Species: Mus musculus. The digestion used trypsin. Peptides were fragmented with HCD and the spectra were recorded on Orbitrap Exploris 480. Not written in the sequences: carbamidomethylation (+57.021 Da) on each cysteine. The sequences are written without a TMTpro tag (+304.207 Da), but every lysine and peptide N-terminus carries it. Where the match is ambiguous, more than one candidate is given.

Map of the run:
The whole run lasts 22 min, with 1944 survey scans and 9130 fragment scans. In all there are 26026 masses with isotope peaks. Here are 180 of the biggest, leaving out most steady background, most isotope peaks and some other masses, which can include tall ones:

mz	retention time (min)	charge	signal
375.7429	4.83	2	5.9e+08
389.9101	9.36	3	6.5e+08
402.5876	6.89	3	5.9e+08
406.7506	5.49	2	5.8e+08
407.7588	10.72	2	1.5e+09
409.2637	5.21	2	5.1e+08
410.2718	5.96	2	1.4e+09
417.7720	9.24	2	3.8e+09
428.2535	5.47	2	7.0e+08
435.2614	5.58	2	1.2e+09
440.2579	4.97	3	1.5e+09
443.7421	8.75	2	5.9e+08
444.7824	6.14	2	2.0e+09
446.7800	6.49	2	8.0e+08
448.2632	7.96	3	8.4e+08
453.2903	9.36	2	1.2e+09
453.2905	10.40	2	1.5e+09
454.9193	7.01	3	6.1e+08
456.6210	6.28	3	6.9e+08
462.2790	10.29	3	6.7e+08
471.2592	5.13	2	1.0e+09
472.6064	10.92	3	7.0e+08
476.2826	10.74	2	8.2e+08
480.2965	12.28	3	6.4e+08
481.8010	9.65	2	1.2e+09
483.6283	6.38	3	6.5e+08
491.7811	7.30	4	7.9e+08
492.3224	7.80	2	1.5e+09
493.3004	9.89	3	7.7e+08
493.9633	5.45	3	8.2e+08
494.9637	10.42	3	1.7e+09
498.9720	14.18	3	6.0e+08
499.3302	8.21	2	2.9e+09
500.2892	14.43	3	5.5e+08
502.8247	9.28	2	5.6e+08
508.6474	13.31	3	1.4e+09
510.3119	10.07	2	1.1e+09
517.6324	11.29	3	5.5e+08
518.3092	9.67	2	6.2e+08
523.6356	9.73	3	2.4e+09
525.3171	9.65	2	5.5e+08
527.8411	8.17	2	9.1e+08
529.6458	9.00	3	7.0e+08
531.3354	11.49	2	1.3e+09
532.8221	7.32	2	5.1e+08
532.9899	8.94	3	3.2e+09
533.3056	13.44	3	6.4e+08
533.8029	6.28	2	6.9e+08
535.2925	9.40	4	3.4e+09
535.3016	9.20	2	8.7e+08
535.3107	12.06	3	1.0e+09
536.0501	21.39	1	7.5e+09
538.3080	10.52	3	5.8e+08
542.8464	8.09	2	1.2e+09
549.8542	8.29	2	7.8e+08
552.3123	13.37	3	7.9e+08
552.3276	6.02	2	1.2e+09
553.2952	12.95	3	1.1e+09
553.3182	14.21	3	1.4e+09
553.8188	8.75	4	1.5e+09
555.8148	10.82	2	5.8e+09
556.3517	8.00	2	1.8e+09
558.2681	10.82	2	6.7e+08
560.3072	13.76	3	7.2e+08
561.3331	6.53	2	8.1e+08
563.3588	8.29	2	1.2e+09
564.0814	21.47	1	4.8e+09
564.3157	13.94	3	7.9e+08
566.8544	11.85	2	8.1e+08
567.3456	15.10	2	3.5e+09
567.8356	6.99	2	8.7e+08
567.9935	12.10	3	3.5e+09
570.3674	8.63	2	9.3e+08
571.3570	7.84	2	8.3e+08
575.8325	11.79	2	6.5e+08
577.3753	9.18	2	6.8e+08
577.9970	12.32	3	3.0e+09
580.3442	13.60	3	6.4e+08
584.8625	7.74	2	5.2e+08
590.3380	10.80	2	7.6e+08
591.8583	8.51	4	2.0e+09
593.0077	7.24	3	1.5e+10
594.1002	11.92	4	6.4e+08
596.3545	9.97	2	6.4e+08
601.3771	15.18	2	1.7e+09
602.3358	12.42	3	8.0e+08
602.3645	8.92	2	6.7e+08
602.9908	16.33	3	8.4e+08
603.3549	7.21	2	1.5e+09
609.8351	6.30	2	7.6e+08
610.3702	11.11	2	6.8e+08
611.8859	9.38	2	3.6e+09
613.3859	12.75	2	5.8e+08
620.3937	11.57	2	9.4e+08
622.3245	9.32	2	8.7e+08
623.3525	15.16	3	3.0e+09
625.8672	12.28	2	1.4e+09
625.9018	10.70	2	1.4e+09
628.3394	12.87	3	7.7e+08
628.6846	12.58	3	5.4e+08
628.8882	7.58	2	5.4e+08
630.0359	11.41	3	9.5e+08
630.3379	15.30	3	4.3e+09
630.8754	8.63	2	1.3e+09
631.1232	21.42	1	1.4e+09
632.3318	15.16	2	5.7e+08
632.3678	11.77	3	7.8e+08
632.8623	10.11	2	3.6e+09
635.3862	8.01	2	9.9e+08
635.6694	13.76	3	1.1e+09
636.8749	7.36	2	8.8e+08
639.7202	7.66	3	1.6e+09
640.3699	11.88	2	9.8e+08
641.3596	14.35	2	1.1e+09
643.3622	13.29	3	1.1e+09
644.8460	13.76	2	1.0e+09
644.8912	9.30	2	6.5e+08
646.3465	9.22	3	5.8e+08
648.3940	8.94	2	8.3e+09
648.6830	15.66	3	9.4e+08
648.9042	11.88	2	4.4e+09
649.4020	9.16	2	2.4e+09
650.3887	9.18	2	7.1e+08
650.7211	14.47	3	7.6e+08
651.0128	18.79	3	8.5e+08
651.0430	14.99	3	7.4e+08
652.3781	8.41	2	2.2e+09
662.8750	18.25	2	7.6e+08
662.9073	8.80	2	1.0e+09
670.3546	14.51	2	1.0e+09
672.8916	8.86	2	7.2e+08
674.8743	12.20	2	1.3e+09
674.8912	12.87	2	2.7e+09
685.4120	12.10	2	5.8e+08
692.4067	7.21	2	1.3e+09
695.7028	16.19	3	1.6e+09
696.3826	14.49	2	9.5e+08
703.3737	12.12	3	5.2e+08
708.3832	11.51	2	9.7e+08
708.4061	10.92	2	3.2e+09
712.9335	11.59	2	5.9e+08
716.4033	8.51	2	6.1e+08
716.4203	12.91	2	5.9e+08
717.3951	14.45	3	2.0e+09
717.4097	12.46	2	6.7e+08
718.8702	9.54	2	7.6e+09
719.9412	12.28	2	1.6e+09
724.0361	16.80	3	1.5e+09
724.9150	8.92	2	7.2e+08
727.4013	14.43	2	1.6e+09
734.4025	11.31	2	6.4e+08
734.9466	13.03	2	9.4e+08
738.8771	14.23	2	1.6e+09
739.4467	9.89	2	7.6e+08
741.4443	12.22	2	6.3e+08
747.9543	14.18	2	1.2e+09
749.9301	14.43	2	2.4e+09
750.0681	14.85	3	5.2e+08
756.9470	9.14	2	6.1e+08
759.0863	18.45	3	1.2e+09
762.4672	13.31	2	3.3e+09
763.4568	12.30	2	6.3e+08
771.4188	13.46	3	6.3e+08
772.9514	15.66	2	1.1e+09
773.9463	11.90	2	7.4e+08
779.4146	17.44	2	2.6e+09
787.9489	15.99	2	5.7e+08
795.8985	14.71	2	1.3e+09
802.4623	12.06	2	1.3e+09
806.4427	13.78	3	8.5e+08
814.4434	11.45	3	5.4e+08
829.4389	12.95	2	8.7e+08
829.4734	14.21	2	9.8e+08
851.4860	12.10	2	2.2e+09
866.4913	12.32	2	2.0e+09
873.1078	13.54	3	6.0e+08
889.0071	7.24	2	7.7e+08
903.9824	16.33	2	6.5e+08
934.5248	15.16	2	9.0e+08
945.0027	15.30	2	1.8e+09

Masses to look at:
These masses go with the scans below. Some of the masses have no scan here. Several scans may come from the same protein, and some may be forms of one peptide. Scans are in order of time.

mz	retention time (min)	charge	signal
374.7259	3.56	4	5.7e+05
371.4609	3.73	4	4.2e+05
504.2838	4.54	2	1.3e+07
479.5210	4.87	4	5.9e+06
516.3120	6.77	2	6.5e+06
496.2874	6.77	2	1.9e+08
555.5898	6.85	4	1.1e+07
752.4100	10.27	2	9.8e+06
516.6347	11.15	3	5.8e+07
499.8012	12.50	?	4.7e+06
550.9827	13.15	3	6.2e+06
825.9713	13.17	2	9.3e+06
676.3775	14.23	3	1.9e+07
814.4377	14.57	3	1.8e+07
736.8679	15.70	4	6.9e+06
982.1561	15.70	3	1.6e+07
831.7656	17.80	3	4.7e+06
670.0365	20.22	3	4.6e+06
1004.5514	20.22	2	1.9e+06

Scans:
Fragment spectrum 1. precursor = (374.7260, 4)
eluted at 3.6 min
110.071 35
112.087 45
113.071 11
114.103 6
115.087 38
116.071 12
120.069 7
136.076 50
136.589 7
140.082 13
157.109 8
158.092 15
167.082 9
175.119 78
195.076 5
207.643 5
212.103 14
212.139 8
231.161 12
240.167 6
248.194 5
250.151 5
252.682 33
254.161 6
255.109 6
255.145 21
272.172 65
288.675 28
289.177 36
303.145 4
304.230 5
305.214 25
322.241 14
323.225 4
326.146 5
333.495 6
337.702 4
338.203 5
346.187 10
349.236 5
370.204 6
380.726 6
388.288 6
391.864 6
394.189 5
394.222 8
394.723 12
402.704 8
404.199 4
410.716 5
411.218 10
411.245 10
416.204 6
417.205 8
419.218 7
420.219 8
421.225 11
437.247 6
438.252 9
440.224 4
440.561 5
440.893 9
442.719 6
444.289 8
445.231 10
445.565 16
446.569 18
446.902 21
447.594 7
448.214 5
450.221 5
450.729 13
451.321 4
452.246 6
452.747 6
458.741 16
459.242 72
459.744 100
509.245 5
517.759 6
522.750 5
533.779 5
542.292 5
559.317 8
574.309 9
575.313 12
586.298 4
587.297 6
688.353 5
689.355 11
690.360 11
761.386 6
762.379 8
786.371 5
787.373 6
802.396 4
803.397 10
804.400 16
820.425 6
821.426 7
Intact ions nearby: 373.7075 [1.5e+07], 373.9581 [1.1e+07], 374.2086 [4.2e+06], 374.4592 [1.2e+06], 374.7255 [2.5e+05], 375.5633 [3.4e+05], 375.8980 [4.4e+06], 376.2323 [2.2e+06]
Peak annotations:
| m/z | ion |
|---|---|
| 112.09 | immonium R-NH3 |
| 136.59 | y2²⁺ |
| 157.11 | y1-H2O |
| 158.09 | y1-NH3 |
| 175.12 | y1 |
| 231.16 | b1²⁺ |
| 254.16 | y2-H2O |
| 255.15 | y2-NH3 |
| 272.17 | y2 |
| 288.68 | b2²⁺ |
| 305.21 | cleaved tag |
| 346.19 | b3²⁺ |
| 559.32 | b2-NH3 |
Possible sequences:
1. RDDTKPR (60%)
Source protein: Centrosomal protein of 128 kDa (Cep128, Q8BI22), if the peptide is right

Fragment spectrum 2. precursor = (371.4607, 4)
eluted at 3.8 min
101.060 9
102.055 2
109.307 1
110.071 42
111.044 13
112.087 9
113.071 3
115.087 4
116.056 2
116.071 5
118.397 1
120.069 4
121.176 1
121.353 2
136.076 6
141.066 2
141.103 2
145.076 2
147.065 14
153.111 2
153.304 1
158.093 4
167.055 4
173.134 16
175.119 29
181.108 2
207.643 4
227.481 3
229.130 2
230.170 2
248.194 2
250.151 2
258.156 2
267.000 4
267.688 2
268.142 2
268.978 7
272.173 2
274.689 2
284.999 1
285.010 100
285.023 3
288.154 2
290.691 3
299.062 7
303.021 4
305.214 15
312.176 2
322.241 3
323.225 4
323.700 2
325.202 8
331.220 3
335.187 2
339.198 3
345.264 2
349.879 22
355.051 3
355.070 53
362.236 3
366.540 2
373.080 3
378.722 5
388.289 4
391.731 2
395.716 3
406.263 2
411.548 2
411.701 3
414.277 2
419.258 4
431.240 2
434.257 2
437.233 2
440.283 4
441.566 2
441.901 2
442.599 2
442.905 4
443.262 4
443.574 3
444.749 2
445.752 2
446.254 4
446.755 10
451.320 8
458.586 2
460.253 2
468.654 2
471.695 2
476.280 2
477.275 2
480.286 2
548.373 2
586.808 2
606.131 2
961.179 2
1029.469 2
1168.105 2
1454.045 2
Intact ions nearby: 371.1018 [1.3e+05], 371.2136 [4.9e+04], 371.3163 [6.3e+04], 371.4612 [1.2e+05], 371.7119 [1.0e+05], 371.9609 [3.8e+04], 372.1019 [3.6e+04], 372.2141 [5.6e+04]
Peak annotations: nothing assigned
Possible sequences: not identified

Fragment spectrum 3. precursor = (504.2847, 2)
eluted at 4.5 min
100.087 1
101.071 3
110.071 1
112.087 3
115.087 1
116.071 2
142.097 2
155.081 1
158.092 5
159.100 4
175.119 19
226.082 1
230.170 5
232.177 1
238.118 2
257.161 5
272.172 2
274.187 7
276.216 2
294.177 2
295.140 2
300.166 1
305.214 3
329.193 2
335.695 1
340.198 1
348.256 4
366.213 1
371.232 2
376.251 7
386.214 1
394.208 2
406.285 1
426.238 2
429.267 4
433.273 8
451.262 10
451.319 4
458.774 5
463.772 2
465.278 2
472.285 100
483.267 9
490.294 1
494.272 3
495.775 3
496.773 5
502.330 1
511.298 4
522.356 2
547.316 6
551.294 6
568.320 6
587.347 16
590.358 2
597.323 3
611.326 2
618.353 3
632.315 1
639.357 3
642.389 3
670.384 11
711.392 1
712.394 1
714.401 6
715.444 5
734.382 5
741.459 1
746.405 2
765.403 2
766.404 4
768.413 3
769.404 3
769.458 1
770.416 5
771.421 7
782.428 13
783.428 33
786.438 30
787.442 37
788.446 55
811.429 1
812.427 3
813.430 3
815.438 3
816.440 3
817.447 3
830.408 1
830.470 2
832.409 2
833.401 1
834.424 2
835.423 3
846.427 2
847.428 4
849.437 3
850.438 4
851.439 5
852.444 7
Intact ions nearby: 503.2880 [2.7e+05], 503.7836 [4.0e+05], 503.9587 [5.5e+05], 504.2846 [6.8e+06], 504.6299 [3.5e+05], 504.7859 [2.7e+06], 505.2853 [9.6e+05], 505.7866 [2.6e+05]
Peak annotations:
| m/z | ion |
|---|---|
| 112.09 | immonium R-NH3 |
| 158.09 | y1-NH3 |
| 175.12 | y1 |
| 257.16 | y2-NH3 |
| 274.19 | y2 |
| 305.21 | cleaved tag |
| 348.26 | a1 |
| 376.25 | b1 |
| 433.27 | b2 |
| 472.29 | precursor-CH4SO²⁺ |
| 495.78 | precursor-NH3²⁺ |
| 502.33 | a3 |
| 511.30 | y5-CH4SO |
| 568.32 | y6-CH4SO |
| 587.35 | b4 |
| 632.32 | y6 |
| 670.38 | b5-CH4SO |
| 734.38 | b5 |
| 769.46 | b6-CH4SO |
| 815.44 | b6-H2O |
| 816.44 | b6-H2O iso1 |
Possible sequences:
1. AGPGM[+15.9949]VR (90%)
Source protein: Microtubule-associated protein RP/EB family member 1 (Mapre1, Q61166)

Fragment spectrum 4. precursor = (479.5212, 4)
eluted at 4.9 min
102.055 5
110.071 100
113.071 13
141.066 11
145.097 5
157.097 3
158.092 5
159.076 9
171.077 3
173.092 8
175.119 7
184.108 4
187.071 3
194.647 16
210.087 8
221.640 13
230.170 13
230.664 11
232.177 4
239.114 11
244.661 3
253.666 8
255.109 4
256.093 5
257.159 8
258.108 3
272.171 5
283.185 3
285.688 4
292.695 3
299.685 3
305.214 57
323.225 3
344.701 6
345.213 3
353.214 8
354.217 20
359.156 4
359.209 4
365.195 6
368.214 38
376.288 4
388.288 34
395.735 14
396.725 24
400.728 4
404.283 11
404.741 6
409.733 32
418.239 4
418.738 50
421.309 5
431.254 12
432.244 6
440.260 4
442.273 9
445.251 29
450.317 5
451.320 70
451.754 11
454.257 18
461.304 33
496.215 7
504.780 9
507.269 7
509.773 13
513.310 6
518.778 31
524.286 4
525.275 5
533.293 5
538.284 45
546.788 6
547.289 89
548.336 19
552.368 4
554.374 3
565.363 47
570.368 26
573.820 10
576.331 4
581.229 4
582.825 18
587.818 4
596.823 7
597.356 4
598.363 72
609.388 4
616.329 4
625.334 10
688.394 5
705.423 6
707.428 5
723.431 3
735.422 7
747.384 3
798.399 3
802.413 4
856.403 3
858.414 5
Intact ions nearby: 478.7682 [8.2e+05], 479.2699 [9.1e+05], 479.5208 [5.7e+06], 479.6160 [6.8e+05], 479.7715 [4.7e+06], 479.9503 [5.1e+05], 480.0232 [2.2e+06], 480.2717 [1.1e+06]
Peak annotations:
| m/z | ion |
|---|---|
| 102.06 | immonium E |
| 110.07 | immonium H |
| 141.07 | internal GT-H2O |
| 145.10 | internal TA-CO |
| 157.10 | internal GV |
| 159.08 | internal GT |
| 173.09 | internal TA |
| 187.07 | internal EG |
| 239.11 | internal HT |
| 258.11 | internal AEG |
| 283.19 | y2²⁺ |
| 299.69 | b3²⁺ |
| 305.21 | cleaved tag |
| 353.21 | y4-H2O²⁺ |
| 359.16 | internal TAEG |
| 359.21 | b4-H2O²⁺ |
| 365.20 | b8³⁺ |
| 368.21 | b4²⁺ |
| 376.29 | a1 |
| 404.28 | b1 |
| 409.73 | b5-H2O²⁺ |
| 418.74 | b5²⁺ |
| 431.25 | y6-H2O²⁺ |
| 440.26 | y6²⁺ |
| 445.25 | b6-H2O²⁺ |
| 451.32 | y1 |
| 454.26 | b6²⁺ |
| 461.30 | b2 |
| 504.78 | y7²⁺ |
| 509.77 | b7-H2O²⁺ |
| 518.78 | b7²⁺ |
| 538.28 | b8-H2O²⁺ |
| 547.29 | b8²⁺ |
| 548.34 | y2-NH3 |
| 565.36 | y2 |
| 570.37 | a3 |
| 587.82 | b9-H2O²⁺ |
| 596.82 | b9²⁺ |
| 598.36 | b3 |
| 616.33 | b10-H2O²⁺ |
| 625.33 | b10²⁺ |
| 705.42 | y4-H2O |
| 707.43 | a4 |
| 723.43 | y4 |
| 735.42 | b4 |
Possible sequences:
1. VGHHTAEGVGTNK (99%)
Source protein: Double-stranded RNA-binding protein Staufen homolog 1 (Stau1, Q9Z108)

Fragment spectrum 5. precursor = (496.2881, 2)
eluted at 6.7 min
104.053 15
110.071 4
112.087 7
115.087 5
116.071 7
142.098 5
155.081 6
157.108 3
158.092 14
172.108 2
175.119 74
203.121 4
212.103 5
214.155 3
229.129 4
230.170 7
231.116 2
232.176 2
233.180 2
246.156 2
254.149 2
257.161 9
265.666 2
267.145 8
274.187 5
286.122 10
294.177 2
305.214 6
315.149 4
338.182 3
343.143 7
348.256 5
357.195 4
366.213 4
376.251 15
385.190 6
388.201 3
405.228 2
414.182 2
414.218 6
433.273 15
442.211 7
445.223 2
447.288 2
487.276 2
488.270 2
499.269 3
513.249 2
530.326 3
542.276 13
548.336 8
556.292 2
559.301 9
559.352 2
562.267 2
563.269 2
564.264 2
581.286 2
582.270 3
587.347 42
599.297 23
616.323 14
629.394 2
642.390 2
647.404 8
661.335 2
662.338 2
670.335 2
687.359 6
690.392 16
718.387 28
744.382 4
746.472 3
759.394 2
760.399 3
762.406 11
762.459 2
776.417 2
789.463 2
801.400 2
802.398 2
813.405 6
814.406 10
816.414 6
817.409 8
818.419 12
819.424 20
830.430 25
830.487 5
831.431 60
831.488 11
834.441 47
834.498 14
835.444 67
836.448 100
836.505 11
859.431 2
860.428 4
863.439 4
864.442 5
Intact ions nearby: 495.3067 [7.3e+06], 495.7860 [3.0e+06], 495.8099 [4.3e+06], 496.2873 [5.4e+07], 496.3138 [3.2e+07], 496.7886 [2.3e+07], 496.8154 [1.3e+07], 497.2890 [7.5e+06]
Compared with scan 3, the neutral mass is about 15.99 Da lighter. Recurring here: scan 3's b1, b2, b4, y1 and y2. Shifted by that mass: that scan's b5 to 718.39, y6 to 616.32.
Peak annotations:
| m/z | ion |
|---|---|
| 104.05 | immonium M |
| 112.09 | immonium R-NH3 |
| 157.11 | y1-H2O |
| 158.09 | y1-NH3 |
| 175.12 | y1 |
| 212.10 | internal GPG |
| 257.16 | y2-NH3 |
| 274.19 | y2 |
| 286.12 | internal PGM |
| 305.21 | cleaved tag |
| 343.14 | internal GPGM |
| 348.26 | a1 |
| 376.25 | b1 |
| 385.19 | internal PGMV |
| 388.20 | y3-NH3 |
| 405.23 | y3 |
| 433.27 | b2 |
| 445.22 | y4-NH3 |
| 530.33 | b3 |
| 542.28 | y5-NH3 |
| 559.30 | y5 |
| 559.35 | a4 |
| 587.35 | b4 |
| 599.30 | y6-NH3 |
| 616.32 | y6 |
| 690.39 | a5 |
| 718.39 | b5 |
Possible sequences:
1. AGPGMVR (99%)
Source protein: Microtubule-associated protein RP/EB family member 1 (Mapre1, Q61166)

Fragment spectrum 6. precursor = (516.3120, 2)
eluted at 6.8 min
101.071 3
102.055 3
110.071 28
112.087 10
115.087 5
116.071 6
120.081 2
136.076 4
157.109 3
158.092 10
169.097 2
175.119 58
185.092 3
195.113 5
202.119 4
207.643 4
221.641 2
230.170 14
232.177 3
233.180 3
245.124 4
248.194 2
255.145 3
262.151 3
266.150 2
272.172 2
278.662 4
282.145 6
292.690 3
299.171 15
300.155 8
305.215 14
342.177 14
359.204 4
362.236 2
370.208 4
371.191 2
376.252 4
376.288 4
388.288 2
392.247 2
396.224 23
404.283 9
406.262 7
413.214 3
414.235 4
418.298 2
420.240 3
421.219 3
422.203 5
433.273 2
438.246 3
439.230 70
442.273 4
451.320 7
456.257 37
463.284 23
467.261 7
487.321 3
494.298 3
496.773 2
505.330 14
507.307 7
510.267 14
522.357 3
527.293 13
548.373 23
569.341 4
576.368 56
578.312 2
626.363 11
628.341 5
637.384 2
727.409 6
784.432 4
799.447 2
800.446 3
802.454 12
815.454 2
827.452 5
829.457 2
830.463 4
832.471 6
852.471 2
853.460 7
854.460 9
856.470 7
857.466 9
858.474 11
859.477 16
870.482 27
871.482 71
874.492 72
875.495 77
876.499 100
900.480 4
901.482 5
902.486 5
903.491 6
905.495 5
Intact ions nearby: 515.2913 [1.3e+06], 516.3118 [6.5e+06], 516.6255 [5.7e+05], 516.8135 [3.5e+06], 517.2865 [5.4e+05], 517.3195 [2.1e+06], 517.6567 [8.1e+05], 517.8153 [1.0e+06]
Peak annotations:
| m/z | ion |
|---|---|
| 112.09 | immonium R-NH3 |
| 157.11 | y1-H2O |
| 158.09 | y1-NH3 |
| 175.12 | y1 |
| 245.12 | y2-NH3 |
| 262.15 | y2 |
| 282.15 | internal PPS |
| 305.22 | cleaved tag |
| 342.18 | y3-NH3 |
| 359.20 | y3 |
| 406.26 | b1 |
| 438.25 | y4-H2O |
| 439.23 | y4-NH3 |
| 456.26 | y4 |
| 463.28 | b2 |
| 507.31 | precursor-H2O²⁺ |
| 548.37 | a3 |
| 569.34 | y5 |
| 576.37 | b3 |
| 626.36 | y6 |
Possible sequences:
1. TGLPPSR (99%)
Source protein: Pre-mRNA 3'-end-processing factor FIP1 (Fip1l1, Q9D824)

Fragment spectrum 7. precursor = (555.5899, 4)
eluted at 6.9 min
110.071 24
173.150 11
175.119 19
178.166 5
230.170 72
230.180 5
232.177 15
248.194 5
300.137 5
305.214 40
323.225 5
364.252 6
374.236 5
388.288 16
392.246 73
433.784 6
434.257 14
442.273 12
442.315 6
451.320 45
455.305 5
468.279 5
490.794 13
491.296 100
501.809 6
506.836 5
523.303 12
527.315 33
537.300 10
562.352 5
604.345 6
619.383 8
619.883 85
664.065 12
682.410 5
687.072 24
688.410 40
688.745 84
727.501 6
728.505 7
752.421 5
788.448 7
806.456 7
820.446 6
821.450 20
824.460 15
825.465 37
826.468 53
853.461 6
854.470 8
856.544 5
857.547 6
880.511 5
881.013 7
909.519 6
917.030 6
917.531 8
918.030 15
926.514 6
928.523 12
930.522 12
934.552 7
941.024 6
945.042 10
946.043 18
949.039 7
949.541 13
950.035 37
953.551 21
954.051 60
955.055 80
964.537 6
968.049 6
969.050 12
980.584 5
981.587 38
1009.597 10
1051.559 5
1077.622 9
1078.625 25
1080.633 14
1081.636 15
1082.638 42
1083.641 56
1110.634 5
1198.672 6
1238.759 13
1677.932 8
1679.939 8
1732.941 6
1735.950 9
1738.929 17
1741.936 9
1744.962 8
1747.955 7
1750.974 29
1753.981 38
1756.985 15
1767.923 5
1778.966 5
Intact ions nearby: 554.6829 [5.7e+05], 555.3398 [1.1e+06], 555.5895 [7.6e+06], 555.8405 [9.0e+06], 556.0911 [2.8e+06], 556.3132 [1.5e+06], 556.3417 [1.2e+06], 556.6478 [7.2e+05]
Peak annotations:
| m/z | ion |
|---|---|
| 305.21 | cleaved tag |
| 433.78 | b2²⁺ |
| 434.26 | b1 |
| 442.32 | y2²⁺ |
| 451.32 | y1 |
| 491.30 | b3²⁺ |
| 506.84 | y3²⁺ |
| 562.35 | y4-H2O²⁺ |
| 604.35 | b5²⁺ |
| 619.88 | y5²⁺ |
| 981.59 | b3 |
| 1238.76 | y5 |
Possible sequences:
1. EKDPEEKK (98%)
Source protein: Histone deacetylase 1 (Hdac1, O09106)

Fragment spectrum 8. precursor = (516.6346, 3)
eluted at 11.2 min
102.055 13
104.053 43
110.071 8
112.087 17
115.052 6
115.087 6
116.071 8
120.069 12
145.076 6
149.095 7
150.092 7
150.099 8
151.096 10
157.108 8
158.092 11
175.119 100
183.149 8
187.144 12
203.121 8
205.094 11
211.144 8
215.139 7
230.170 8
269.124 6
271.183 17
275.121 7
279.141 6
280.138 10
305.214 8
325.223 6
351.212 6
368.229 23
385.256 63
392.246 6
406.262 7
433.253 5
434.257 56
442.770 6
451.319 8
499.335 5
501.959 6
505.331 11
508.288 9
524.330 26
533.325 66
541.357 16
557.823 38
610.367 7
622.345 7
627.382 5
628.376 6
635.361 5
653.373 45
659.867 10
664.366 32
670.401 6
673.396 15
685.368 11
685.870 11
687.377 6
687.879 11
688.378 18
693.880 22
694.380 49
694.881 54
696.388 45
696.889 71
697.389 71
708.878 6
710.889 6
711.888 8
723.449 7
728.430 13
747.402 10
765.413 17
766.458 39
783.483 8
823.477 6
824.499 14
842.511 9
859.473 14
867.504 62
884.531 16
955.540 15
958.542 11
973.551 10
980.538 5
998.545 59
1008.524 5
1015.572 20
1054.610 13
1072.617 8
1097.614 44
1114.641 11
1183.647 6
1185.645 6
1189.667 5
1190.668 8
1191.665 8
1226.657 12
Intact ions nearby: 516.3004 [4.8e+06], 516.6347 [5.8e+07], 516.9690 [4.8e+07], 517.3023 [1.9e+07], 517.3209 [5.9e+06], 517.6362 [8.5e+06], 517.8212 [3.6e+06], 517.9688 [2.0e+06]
Peak annotations:
| m/z | ion |
|---|---|
| 102.06 | immonium E |
| 104.05 | immonium M |
| 112.09 | immonium R-NH3 |
| 157.11 | y1-H2O |
| 158.09 | y1-NH3 |
| 175.12 | y1 |
| 183.15 | internal PL-CO |
| 187.14 | internal TL-CO |
| 211.14 | internal PL |
| 215.14 | internal TL |
| 271.18 | y4²⁺ |
| 305.21 | cleaved tag |
| 368.23 | y3-NH3 |
| 385.26 | y3 |
| 392.25 | y6²⁺ |
| 406.26 | a1 |
| 434.26 | b1 |
| 442.77 | y7²⁺ |
| 505.33 | a2 |
| 508.29 | y8²⁺ |
| 524.33 | y4-NH3 |
| 533.33 | b2 |
| 541.36 | y4 |
| 557.82 | y9²⁺ |
| 653.37 | y5-NH3 |
| 664.37 | b3 |
| 670.40 | y5 |
| 747.40 | b4-H2O |
| 765.41 | b4 |
| 766.46 | y6-NH3 |
| 783.48 | y6 |
| 867.50 | y7-NH3 |
| 884.53 | y7 |
| 998.55 | y8-NH3 |
| 1015.57 | y8 |
| 1097.61 | y9-NH3 |
| 1114.64 | y9 |
Possible sequences:
1. EVMTLERPLR (99%)
Source protein: Phospholipid scramblase 1 (Plscr1, Q9JJ00)

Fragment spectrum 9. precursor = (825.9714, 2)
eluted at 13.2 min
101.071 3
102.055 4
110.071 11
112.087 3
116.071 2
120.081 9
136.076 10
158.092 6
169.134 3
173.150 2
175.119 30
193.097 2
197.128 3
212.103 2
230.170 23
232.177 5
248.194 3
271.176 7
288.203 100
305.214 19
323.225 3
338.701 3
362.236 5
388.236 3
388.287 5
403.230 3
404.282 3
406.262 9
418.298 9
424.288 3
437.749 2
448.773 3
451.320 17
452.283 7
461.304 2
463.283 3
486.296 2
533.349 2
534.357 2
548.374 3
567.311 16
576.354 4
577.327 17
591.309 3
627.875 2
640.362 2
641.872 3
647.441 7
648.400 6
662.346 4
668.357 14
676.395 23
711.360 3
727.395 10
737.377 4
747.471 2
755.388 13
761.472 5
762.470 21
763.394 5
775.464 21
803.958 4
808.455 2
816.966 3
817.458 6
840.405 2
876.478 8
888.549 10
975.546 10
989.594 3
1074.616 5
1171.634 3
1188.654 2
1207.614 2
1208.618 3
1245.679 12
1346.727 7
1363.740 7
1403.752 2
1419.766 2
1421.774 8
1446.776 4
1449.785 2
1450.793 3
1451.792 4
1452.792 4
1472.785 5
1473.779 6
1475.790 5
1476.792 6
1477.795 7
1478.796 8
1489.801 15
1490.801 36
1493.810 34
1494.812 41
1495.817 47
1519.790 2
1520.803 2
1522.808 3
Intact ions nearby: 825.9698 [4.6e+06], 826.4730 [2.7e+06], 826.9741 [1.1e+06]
Peak annotations:
| m/z | ion |
|---|---|
| 112.09 | immonium R-NH3 |
| 158.09 | y1-NH3 |
| 175.12 | y1 |
| 271.18 | y2-NH3 |
| 288.20 | y2 |
| 305.21 | cleaved tag |
| 403.23 | y3 |
| 406.26 | b1 |
| 463.28 | b2 |
| 577.33 | b3 |
| 591.31 | y5 |
| 648.40 | a4 |
| 662.35 | y6 |
| 676.40 | b4 |
| 747.47 | a5 |
| 763.39 | y7 |
| 775.46 | b5 |
| 816.97 | precursor-H2O²⁺ |
| 817.46 | precursor-NH3²⁺ |
| 876.48 | y8 |
| 888.55 | b6 |
| 975.55 | y9 |
| 989.59 | b7 |
| 1074.62 | y10 |
| 1171.63 | y11-NH3 |
| 1188.65 | y11 |
| 1245.68 | y12 |
| 1363.74 | b11 |
Possible sequences:
1. TGNVVLTASTDLR (99%)
Source protein: Arrestin domain-containing protein 1 (Arrdc1, Q99KN1)

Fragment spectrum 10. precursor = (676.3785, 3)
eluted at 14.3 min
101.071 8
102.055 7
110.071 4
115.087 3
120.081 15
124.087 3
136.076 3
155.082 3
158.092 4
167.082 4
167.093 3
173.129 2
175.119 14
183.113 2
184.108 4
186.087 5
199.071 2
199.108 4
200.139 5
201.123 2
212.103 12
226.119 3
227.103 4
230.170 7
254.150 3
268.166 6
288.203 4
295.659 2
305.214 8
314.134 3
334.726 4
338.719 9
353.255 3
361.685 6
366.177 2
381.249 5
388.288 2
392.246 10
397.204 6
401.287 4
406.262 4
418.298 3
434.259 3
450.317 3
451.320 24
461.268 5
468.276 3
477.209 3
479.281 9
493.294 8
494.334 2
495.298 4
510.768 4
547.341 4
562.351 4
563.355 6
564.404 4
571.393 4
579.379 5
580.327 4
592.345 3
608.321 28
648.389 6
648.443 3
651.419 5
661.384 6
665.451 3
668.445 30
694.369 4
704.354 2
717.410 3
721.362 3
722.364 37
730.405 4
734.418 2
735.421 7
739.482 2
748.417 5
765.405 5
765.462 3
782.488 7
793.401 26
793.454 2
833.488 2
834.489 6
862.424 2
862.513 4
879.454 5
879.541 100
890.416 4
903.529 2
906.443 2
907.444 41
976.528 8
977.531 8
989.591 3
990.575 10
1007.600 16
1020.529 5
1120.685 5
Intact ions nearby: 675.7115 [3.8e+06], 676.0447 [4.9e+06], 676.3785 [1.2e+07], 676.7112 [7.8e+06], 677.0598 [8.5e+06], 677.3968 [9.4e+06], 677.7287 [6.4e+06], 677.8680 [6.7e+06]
Peak annotations:
| m/z | ion |
|---|---|
| 101.07 | immonium Q |
| 102.06 | immonium E |
| 155.08 | internal PG |
| 158.09 | y1-NH3 |
| 175.12 | y1 |
| 184.11 | internal PN-CO |
| 186.09 | internal NA |
| 212.10 | internal PN |
| 226.12 | internal QP |
| 268.17 | internal PGL |
| 288.20 | y2 |
| 305.21 | cleaved tag |
| 334.73 | y6²⁺ |
| 366.18 | internal PNPG |
| 381.25 | internal PGLI |
| 392.25 | b1 |
| 401.29 | y3 |
| 461.27 | b2-H2O |
| 479.28 | b2 |
| 494.33 | internal PGLIL |
| 571.39 | y5 |
| 580.33 | a3 |
| 592.35 | internal PNPGLI |
| 608.32 | b3 |
| 651.42 | y6-NH3 |
| 668.45 | y6 |
| 694.37 | a4 |
| 704.35 | b4-H2O |
| 722.36 | b4 |
| 765.41 | a5 |
| 765.46 | y7-NH3 |
| 782.49 | y7 |
| 793.40 | b5 |
| 862.51 | y8-NH3 |
| 879.45 | a6 |
| 879.54 | y8 |
| 890.42 | b6-NH3 |
| 907.44 | b6 |
| 990.58 | y9-NH3 |
| 1007.60 | y9 |
| 1020.53 | b7 |
| 1120.69 | y10 |
Possible sequences:
1. SSENANIQPNPGLILR (99%)
Source protein: Mediator of RNA polymerase II transcription subunit 24 (Med24, Q99K74)

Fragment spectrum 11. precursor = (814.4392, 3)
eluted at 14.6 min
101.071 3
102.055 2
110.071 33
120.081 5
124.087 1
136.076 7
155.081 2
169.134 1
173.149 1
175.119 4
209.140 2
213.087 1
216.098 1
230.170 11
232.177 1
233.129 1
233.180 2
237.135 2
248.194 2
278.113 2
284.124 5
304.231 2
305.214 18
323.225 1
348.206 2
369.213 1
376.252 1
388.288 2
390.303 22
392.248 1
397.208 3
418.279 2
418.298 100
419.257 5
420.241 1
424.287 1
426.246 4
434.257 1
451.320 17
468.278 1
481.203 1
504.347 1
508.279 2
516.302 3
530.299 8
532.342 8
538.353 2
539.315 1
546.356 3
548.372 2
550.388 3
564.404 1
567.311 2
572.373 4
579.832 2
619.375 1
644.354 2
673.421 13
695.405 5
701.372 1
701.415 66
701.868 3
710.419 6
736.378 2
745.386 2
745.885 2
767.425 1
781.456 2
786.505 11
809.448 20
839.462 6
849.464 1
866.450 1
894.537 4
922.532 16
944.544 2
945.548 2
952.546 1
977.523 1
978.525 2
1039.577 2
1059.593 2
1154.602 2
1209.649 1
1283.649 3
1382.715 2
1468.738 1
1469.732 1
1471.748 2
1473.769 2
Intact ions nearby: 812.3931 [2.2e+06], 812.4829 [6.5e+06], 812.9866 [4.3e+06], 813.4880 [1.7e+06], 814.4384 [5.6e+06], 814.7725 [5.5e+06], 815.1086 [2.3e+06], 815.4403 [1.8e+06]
Peak annotations:
| m/z | ion |
|---|---|
| 102.06 | immonium E |
| 110.07 | immonium H |
| 136.08 | immonium Y |
| 305.21 | cleaved tag |
| 419.26 | b1 |
| 451.32 | y1 |
| 481.20 | internal HVED |
| 504.35 | a2 |
| 530.30 | b6²⁺ |
| 532.34 | b2 |
| 550.39 | y2 |
| 579.83 | b7²⁺ |
| 644.35 | b8²⁺ |
| 695.41 | b3 |
| 701.87 | b9²⁺ |
| 710.42 | y3 |
| 736.38 | b10-H2O²⁺ |
| 745.39 | b10²⁺ |
| 745.89 | b10²⁺ iso1 |
| 781.46 | a4 |
| 809.45 | b4 |
| 839.46 | y4 |
| 866.45 | b12²⁺ |
| 894.54 | a5 |
| 922.53 | b5 |
| 952.55 | y5 |
| 1039.58 | y6 |
| 1059.59 | b6 |
| 1154.60 | y7 |
| 1283.65 | y8 |
| 1382.72 | y9 |
| 1471.75 | b10-H2O |
Possible sequences:
1. NIYNIHVEDSLECVK (99%)
Source protein: Integrin beta-2 (Itgb2, P11835)

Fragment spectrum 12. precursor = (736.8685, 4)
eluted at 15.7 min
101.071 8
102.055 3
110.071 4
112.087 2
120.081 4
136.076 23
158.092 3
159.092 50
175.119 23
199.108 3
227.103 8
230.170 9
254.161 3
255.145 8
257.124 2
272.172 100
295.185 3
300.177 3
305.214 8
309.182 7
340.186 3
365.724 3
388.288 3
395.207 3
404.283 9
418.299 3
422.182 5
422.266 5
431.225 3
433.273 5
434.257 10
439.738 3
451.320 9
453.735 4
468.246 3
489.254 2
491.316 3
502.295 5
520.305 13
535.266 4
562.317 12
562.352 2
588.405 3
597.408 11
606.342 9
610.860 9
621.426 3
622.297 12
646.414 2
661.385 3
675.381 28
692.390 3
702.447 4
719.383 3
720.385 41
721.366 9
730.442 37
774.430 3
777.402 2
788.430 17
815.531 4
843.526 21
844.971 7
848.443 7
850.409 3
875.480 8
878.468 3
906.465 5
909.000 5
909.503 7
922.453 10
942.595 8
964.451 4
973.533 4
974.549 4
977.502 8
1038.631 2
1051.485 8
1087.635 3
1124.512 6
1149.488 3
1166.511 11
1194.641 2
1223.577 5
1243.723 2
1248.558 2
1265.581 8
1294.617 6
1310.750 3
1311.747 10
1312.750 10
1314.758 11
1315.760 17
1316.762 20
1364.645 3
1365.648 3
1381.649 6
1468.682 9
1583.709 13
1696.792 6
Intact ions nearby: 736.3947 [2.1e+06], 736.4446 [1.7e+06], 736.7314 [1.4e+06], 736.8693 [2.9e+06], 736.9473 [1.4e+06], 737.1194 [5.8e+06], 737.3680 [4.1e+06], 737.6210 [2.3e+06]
Peak annotations:
| m/z | ion |
|---|---|
| 112.09 | immonium R-NH3 |
| 158.09 | y1-NH3 |
| 159.09 | immonium W |
| 175.12 | y1 |
| 254.16 | y2-H2O |
| 255.15 | y2-NH3 |
| 272.17 | y2 |
| 305.21 | cleaved tag |
| 404.28 | b1 |
| 491.32 | b2 |
| 606.34 | b3 |
| 692.39 | a4 |
| 720.39 | b4 |
| 777.40 | y7-NH3 |
| 875.48 | y8-H2O |
| 878.47 | a5 |
| 906.47 | b5 |
| 977.50 | b6 |
Possible sequences:
1. VSDNWAIDSSAVSDWNVGRPPDPR (90%)
Source protein: Isoform 2 of Low molecular weight phosphotyrosine protein phosphatase (Acp1, Q9D358-2) (or a close relative)

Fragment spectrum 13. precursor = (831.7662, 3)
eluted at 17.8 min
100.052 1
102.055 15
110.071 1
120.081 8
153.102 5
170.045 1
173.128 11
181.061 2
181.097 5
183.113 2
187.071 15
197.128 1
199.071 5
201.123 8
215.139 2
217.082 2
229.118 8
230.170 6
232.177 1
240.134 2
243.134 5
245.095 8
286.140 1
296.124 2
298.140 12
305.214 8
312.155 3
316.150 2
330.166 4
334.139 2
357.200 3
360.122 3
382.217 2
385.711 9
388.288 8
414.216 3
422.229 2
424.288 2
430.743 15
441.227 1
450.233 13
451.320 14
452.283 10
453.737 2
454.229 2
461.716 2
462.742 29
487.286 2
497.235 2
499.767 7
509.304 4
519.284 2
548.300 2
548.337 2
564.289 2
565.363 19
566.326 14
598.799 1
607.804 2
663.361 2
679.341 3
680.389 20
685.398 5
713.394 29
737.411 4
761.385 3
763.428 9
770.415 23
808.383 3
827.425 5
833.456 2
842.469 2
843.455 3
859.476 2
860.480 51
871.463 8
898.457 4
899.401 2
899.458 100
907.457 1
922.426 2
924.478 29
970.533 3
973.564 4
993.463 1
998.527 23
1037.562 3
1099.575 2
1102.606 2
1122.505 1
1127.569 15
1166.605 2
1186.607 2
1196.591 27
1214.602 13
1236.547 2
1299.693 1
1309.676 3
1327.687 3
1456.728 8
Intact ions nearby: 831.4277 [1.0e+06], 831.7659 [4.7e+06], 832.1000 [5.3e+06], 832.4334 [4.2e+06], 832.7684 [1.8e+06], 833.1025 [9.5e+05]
Peak annotations:
| m/z | ion |
|---|---|
| 102.06 | immonium E |
| 120.08 | immonium F |
| 173.13 | internal SI-CO |
| 183.11 | internal SI-H2O |
| 187.07 | internal GE |
| 199.07 | internal ES-H2O |
| 201.12 | internal SI |
| 215.14 | internal IE-CO |
| 217.08 | internal ES |
| 229.12 | internal EV |
| 243.13 | internal IE |
| 245.10 | internal PM[+15.9949] |
| 286.14 | internal GEV |
| 298.14 | internal VES-H2O |
| 305.21 | cleaved tag |
| 312.16 | internal ESI-H2O |
| 316.15 | internal VES |
| 330.17 | internal ESI |
| 334.14 | internal FGE |
| 360.12 | internal PM[+15.9949]D |
| 382.22 | y4-CH4SO²⁺ |
| 414.22 | y4²⁺ |
| 424.29 | a1 |
| 430.74 | y5-CH4SO²⁺ |
| 451.32 | y1 |
| 452.28 | b1 |
| 453.74 | y5-H2O²⁺ |
| 454.23 | y5-NH3²⁺ |
| 462.74 | y5²⁺ |
| 487.29 | y6-CH4SO²⁺ |
| 509.30 | b2 |
| 519.28 | y6²⁺ |
| 548.34 | y2-NH3 |
| 565.36 | y2 |
| 566.33 | b3 |
| 663.36 | y3-NH3 |
| 680.39 | y3 |
| 685.40 | a4 |
| 713.39 | b4 |
| 763.43 | y4-CH4SO |
| 770.42 | b5 |
| 827.43 | y4 |
| 860.48 | y5-CH4SO |
| 871.46 | a6 |
| 899.46 | b6 |
| 907.46 | y5-NH3 |
| 924.48 | y5 |
| 970.53 | a7 |
| 973.56 | y6-CH4SO |
| 998.53 | b7 |
| 1037.56 | y6 |
| 1099.58 | a8 |
| 1102.61 | y7-CH4SO |
| 1127.57 | b8 |
| 1166.61 | y7 |
| 1186.61 | a9 |
| 1196.59 | b9-H2O |
| 1214.60 | b9 |
| 1299.69 | a10 |
| 1309.68 | b10-H2O |
| 1327.69 | b10 |
| 1456.73 | b11 |
Possible sequences:
1. FGGFGEVESIELPM[+15.9949]DNK (99%)
Source protein: Heterogeneous nuclear ribonucleoprotein D0 (Hnrnpd, Q60668)

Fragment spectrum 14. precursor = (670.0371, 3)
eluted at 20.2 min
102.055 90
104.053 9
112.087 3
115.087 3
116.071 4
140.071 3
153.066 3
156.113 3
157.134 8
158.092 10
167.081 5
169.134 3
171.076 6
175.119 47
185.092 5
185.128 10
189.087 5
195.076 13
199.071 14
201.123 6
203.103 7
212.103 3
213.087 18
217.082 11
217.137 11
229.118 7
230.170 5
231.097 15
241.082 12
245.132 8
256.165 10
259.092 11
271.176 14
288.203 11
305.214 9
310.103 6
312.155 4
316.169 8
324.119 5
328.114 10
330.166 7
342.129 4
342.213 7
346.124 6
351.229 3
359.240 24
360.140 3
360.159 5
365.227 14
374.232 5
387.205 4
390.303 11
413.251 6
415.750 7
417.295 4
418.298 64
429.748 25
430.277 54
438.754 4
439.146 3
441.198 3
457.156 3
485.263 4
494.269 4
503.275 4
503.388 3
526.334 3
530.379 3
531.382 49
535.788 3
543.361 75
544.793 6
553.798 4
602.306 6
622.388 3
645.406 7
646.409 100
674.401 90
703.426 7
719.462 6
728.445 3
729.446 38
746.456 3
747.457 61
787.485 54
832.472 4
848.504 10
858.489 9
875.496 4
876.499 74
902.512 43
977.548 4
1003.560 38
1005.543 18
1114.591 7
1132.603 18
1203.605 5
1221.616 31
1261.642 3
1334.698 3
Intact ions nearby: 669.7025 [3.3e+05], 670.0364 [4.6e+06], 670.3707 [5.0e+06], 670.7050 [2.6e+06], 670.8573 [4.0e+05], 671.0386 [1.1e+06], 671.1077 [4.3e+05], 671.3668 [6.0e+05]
Peak annotations:
| m/z | ion |
|---|---|
| 102.06 | immonium E |
| 104.05 | immonium M |
| 112.09 | immonium R-NH3 |
| 157.13 | internal LA-CO |
| 158.09 | y1-NH3 |
| 175.12 | y1 |
| 185.13 | internal LA |
| 189.09 | internal DT-CO |
| 199.07 | internal DT-H2O |
| 201.12 | internal LD-CO |
| 203.10 | internal TE-CO |
| 213.09 | internal TE-H2O |
| 217.08 | internal DT |
| 217.14 | internal LM-CO |
| 229.12 | internal LD |
| 231.10 | internal TE |
| 241.08 | internal EE-H2O |
| 245.13 | internal LM |
| 256.17 | internal LAA |
| 259.09 | internal EE |
| 271.18 | y2-NH3 |
| 288.20 | y2 |
| 305.21 | cleaved tag |
| 312.16 | internal LDT-H2O |
| 316.17 | internal MLA |
| 328.11 | internal DTE-H2O |
| 330.17 | internal LDT |
| 342.13 | internal TEE-H2O |
| 342.21 | y3-NH3 |
| 346.12 | internal DTE |
| 359.24 | y3 |
| 360.14 | internal TEE |
| 360.16 | internal DLM |
| 387.21 | internal MLAA |
| 390.30 | a1 |
| 413.25 | y4-NH3 |
| 418.30 | b1 |
| 430.28 | y4 |
| 503.39 | a2 |
| 526.33 | y5-NH3 |
| 531.38 | b2 |
| 543.36 | y5 |
| 646.41 | b3 |
| 674.40 | y6 |
| 719.46 | a4 |
| 729.45 | b4-H2O |
| 747.46 | b4 |
| 787.49 | y7 |
| 848.50 | a5 |
| 858.49 | b5-H2O |
| 876.50 | b5 |
| 902.51 | y8 |
| 977.55 | a6 |
| 1003.56 | y9 |
| 1005.54 | b6 |
| 1114.59 | y10-H2O |
| 1132.60 | y10 |
| 1203.61 | b8-H2O |
| 1221.62 | b8 |
| 1261.64 | y11 |
| 1334.70 | b9 |
Possible sequences:
1. LLDTEETDLMLAALR (99%)
Source protein: Protein unc-45 homolog A (Unc45a, Q99KD5)

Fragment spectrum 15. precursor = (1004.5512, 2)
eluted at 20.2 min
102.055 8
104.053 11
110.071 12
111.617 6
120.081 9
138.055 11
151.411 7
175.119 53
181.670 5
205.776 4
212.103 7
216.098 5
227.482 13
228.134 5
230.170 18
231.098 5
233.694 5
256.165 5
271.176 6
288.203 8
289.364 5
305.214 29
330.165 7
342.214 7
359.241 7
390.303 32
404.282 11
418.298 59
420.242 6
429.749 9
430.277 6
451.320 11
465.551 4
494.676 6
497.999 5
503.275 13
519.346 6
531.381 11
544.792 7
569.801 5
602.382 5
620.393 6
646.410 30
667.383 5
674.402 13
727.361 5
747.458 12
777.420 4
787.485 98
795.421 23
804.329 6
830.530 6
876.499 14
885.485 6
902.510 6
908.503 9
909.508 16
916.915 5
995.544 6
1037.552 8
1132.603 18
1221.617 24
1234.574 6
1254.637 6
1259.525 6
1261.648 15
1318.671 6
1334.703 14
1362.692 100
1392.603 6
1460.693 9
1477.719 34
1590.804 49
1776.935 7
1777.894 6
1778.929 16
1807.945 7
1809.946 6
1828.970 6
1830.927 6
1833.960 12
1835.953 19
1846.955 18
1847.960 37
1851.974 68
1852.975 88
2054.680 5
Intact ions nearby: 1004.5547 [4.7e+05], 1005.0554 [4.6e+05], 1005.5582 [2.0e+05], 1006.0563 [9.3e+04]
Same neutral mass as scan 14, at another charge and at about the same time. Shared peaks include scan 14's y2, y3, y4, y6, y7, y8, y10 and y11.
Peak annotations:
| m/z | ion |
|---|---|
| 102.06 | immonium E |
| 104.05 | immonium M |
| 175.12 | y1 |
| 231.10 | internal TE |
| 256.17 | internal LAA |
| 271.18 | y2-NH3 |
| 288.20 | y2 |
| 305.21 | cleaved tag |
| 330.17 | internal LDT |
| 342.21 | y3-NH3 |
| 359.24 | y3 |
| 390.30 | a1 |
| 418.30 | b1 |
| 430.28 | y4 |
| 531.38 | b2 |
| 646.41 | b3 |
| 674.40 | y6 |
| 747.46 | b4 |
| 787.49 | y7 |
| 876.50 | b5 |
| 885.49 | y8-NH3 |
| 902.51 | y8 |
| 995.54 | precursor-H2O²⁺ |
| 1132.60 | y10 |
| 1221.62 | b8 |
| 1261.65 | y11 |
| 1334.70 | b9 |
| 1362.69 | y12 |
| 1460.69 | y13-NH3 |
| 1477.72 | y13 |
| 1590.80 | y14 |
Possible sequences:
1. LLDTEETDLMLAALR (99%)
Source protein: Protein unc-45 homolog A (Unc45a, Q99KD5)

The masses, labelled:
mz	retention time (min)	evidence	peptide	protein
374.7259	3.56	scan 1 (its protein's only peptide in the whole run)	RDDTKPR (uncertain)	Cep128, if the peptide is right (rests on one peptide)
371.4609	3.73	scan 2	not assigned	-
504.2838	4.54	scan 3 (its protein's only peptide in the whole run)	AGPGM[+15.9949]VR	Mapre1 (rests on one peptide)
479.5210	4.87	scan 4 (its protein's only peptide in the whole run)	VGHHTAEGVGTNK	Stau1 (rests on one peptide)
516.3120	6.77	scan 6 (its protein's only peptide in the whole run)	TGLPPSR	Fip1l1 (rests on one peptide)
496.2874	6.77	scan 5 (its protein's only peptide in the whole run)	AGPGMVR	Mapre1 (rests on one peptide)
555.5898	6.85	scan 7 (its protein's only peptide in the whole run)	EKDPEEKK	Hdac1 (rests on one peptide)
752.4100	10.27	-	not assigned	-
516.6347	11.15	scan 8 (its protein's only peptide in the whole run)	EVMTLERPLR	Plscr1 (rests on one peptide)
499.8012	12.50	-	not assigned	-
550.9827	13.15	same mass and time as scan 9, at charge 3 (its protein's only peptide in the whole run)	TGNVVLTASTDLR	Arrdc1 (rests on one peptide)
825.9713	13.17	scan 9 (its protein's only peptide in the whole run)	TGNVVLTASTDLR	Arrdc1 (rests on one peptide)
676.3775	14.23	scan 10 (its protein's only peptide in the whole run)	SSENANIQPNPGLILR	Med24 (rests on one peptide)
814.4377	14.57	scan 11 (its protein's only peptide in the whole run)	NIYNIHVEDSLECVK	Itgb2 (rests on one peptide)
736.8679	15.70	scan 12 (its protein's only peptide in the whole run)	VSDNWAIDSSAVSDWNVGRPPDPR	Acp1 (or a close relative) (rests on one peptide)
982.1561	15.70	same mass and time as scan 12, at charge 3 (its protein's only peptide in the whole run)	VSDNWAIDSSAVSDWNVGRPPDPR	Acp1 (or a close relative) (rests on one peptide)
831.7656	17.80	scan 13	FGGFGEVESIELPM[+15.9949]DNK	Hnrnpd
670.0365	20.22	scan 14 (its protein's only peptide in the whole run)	LLDTEETDLMLAALR	Unc45a (rests on one peptide)
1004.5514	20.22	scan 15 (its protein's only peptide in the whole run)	LLDTEETDLMLAALR	Unc45a (rests on one peptide)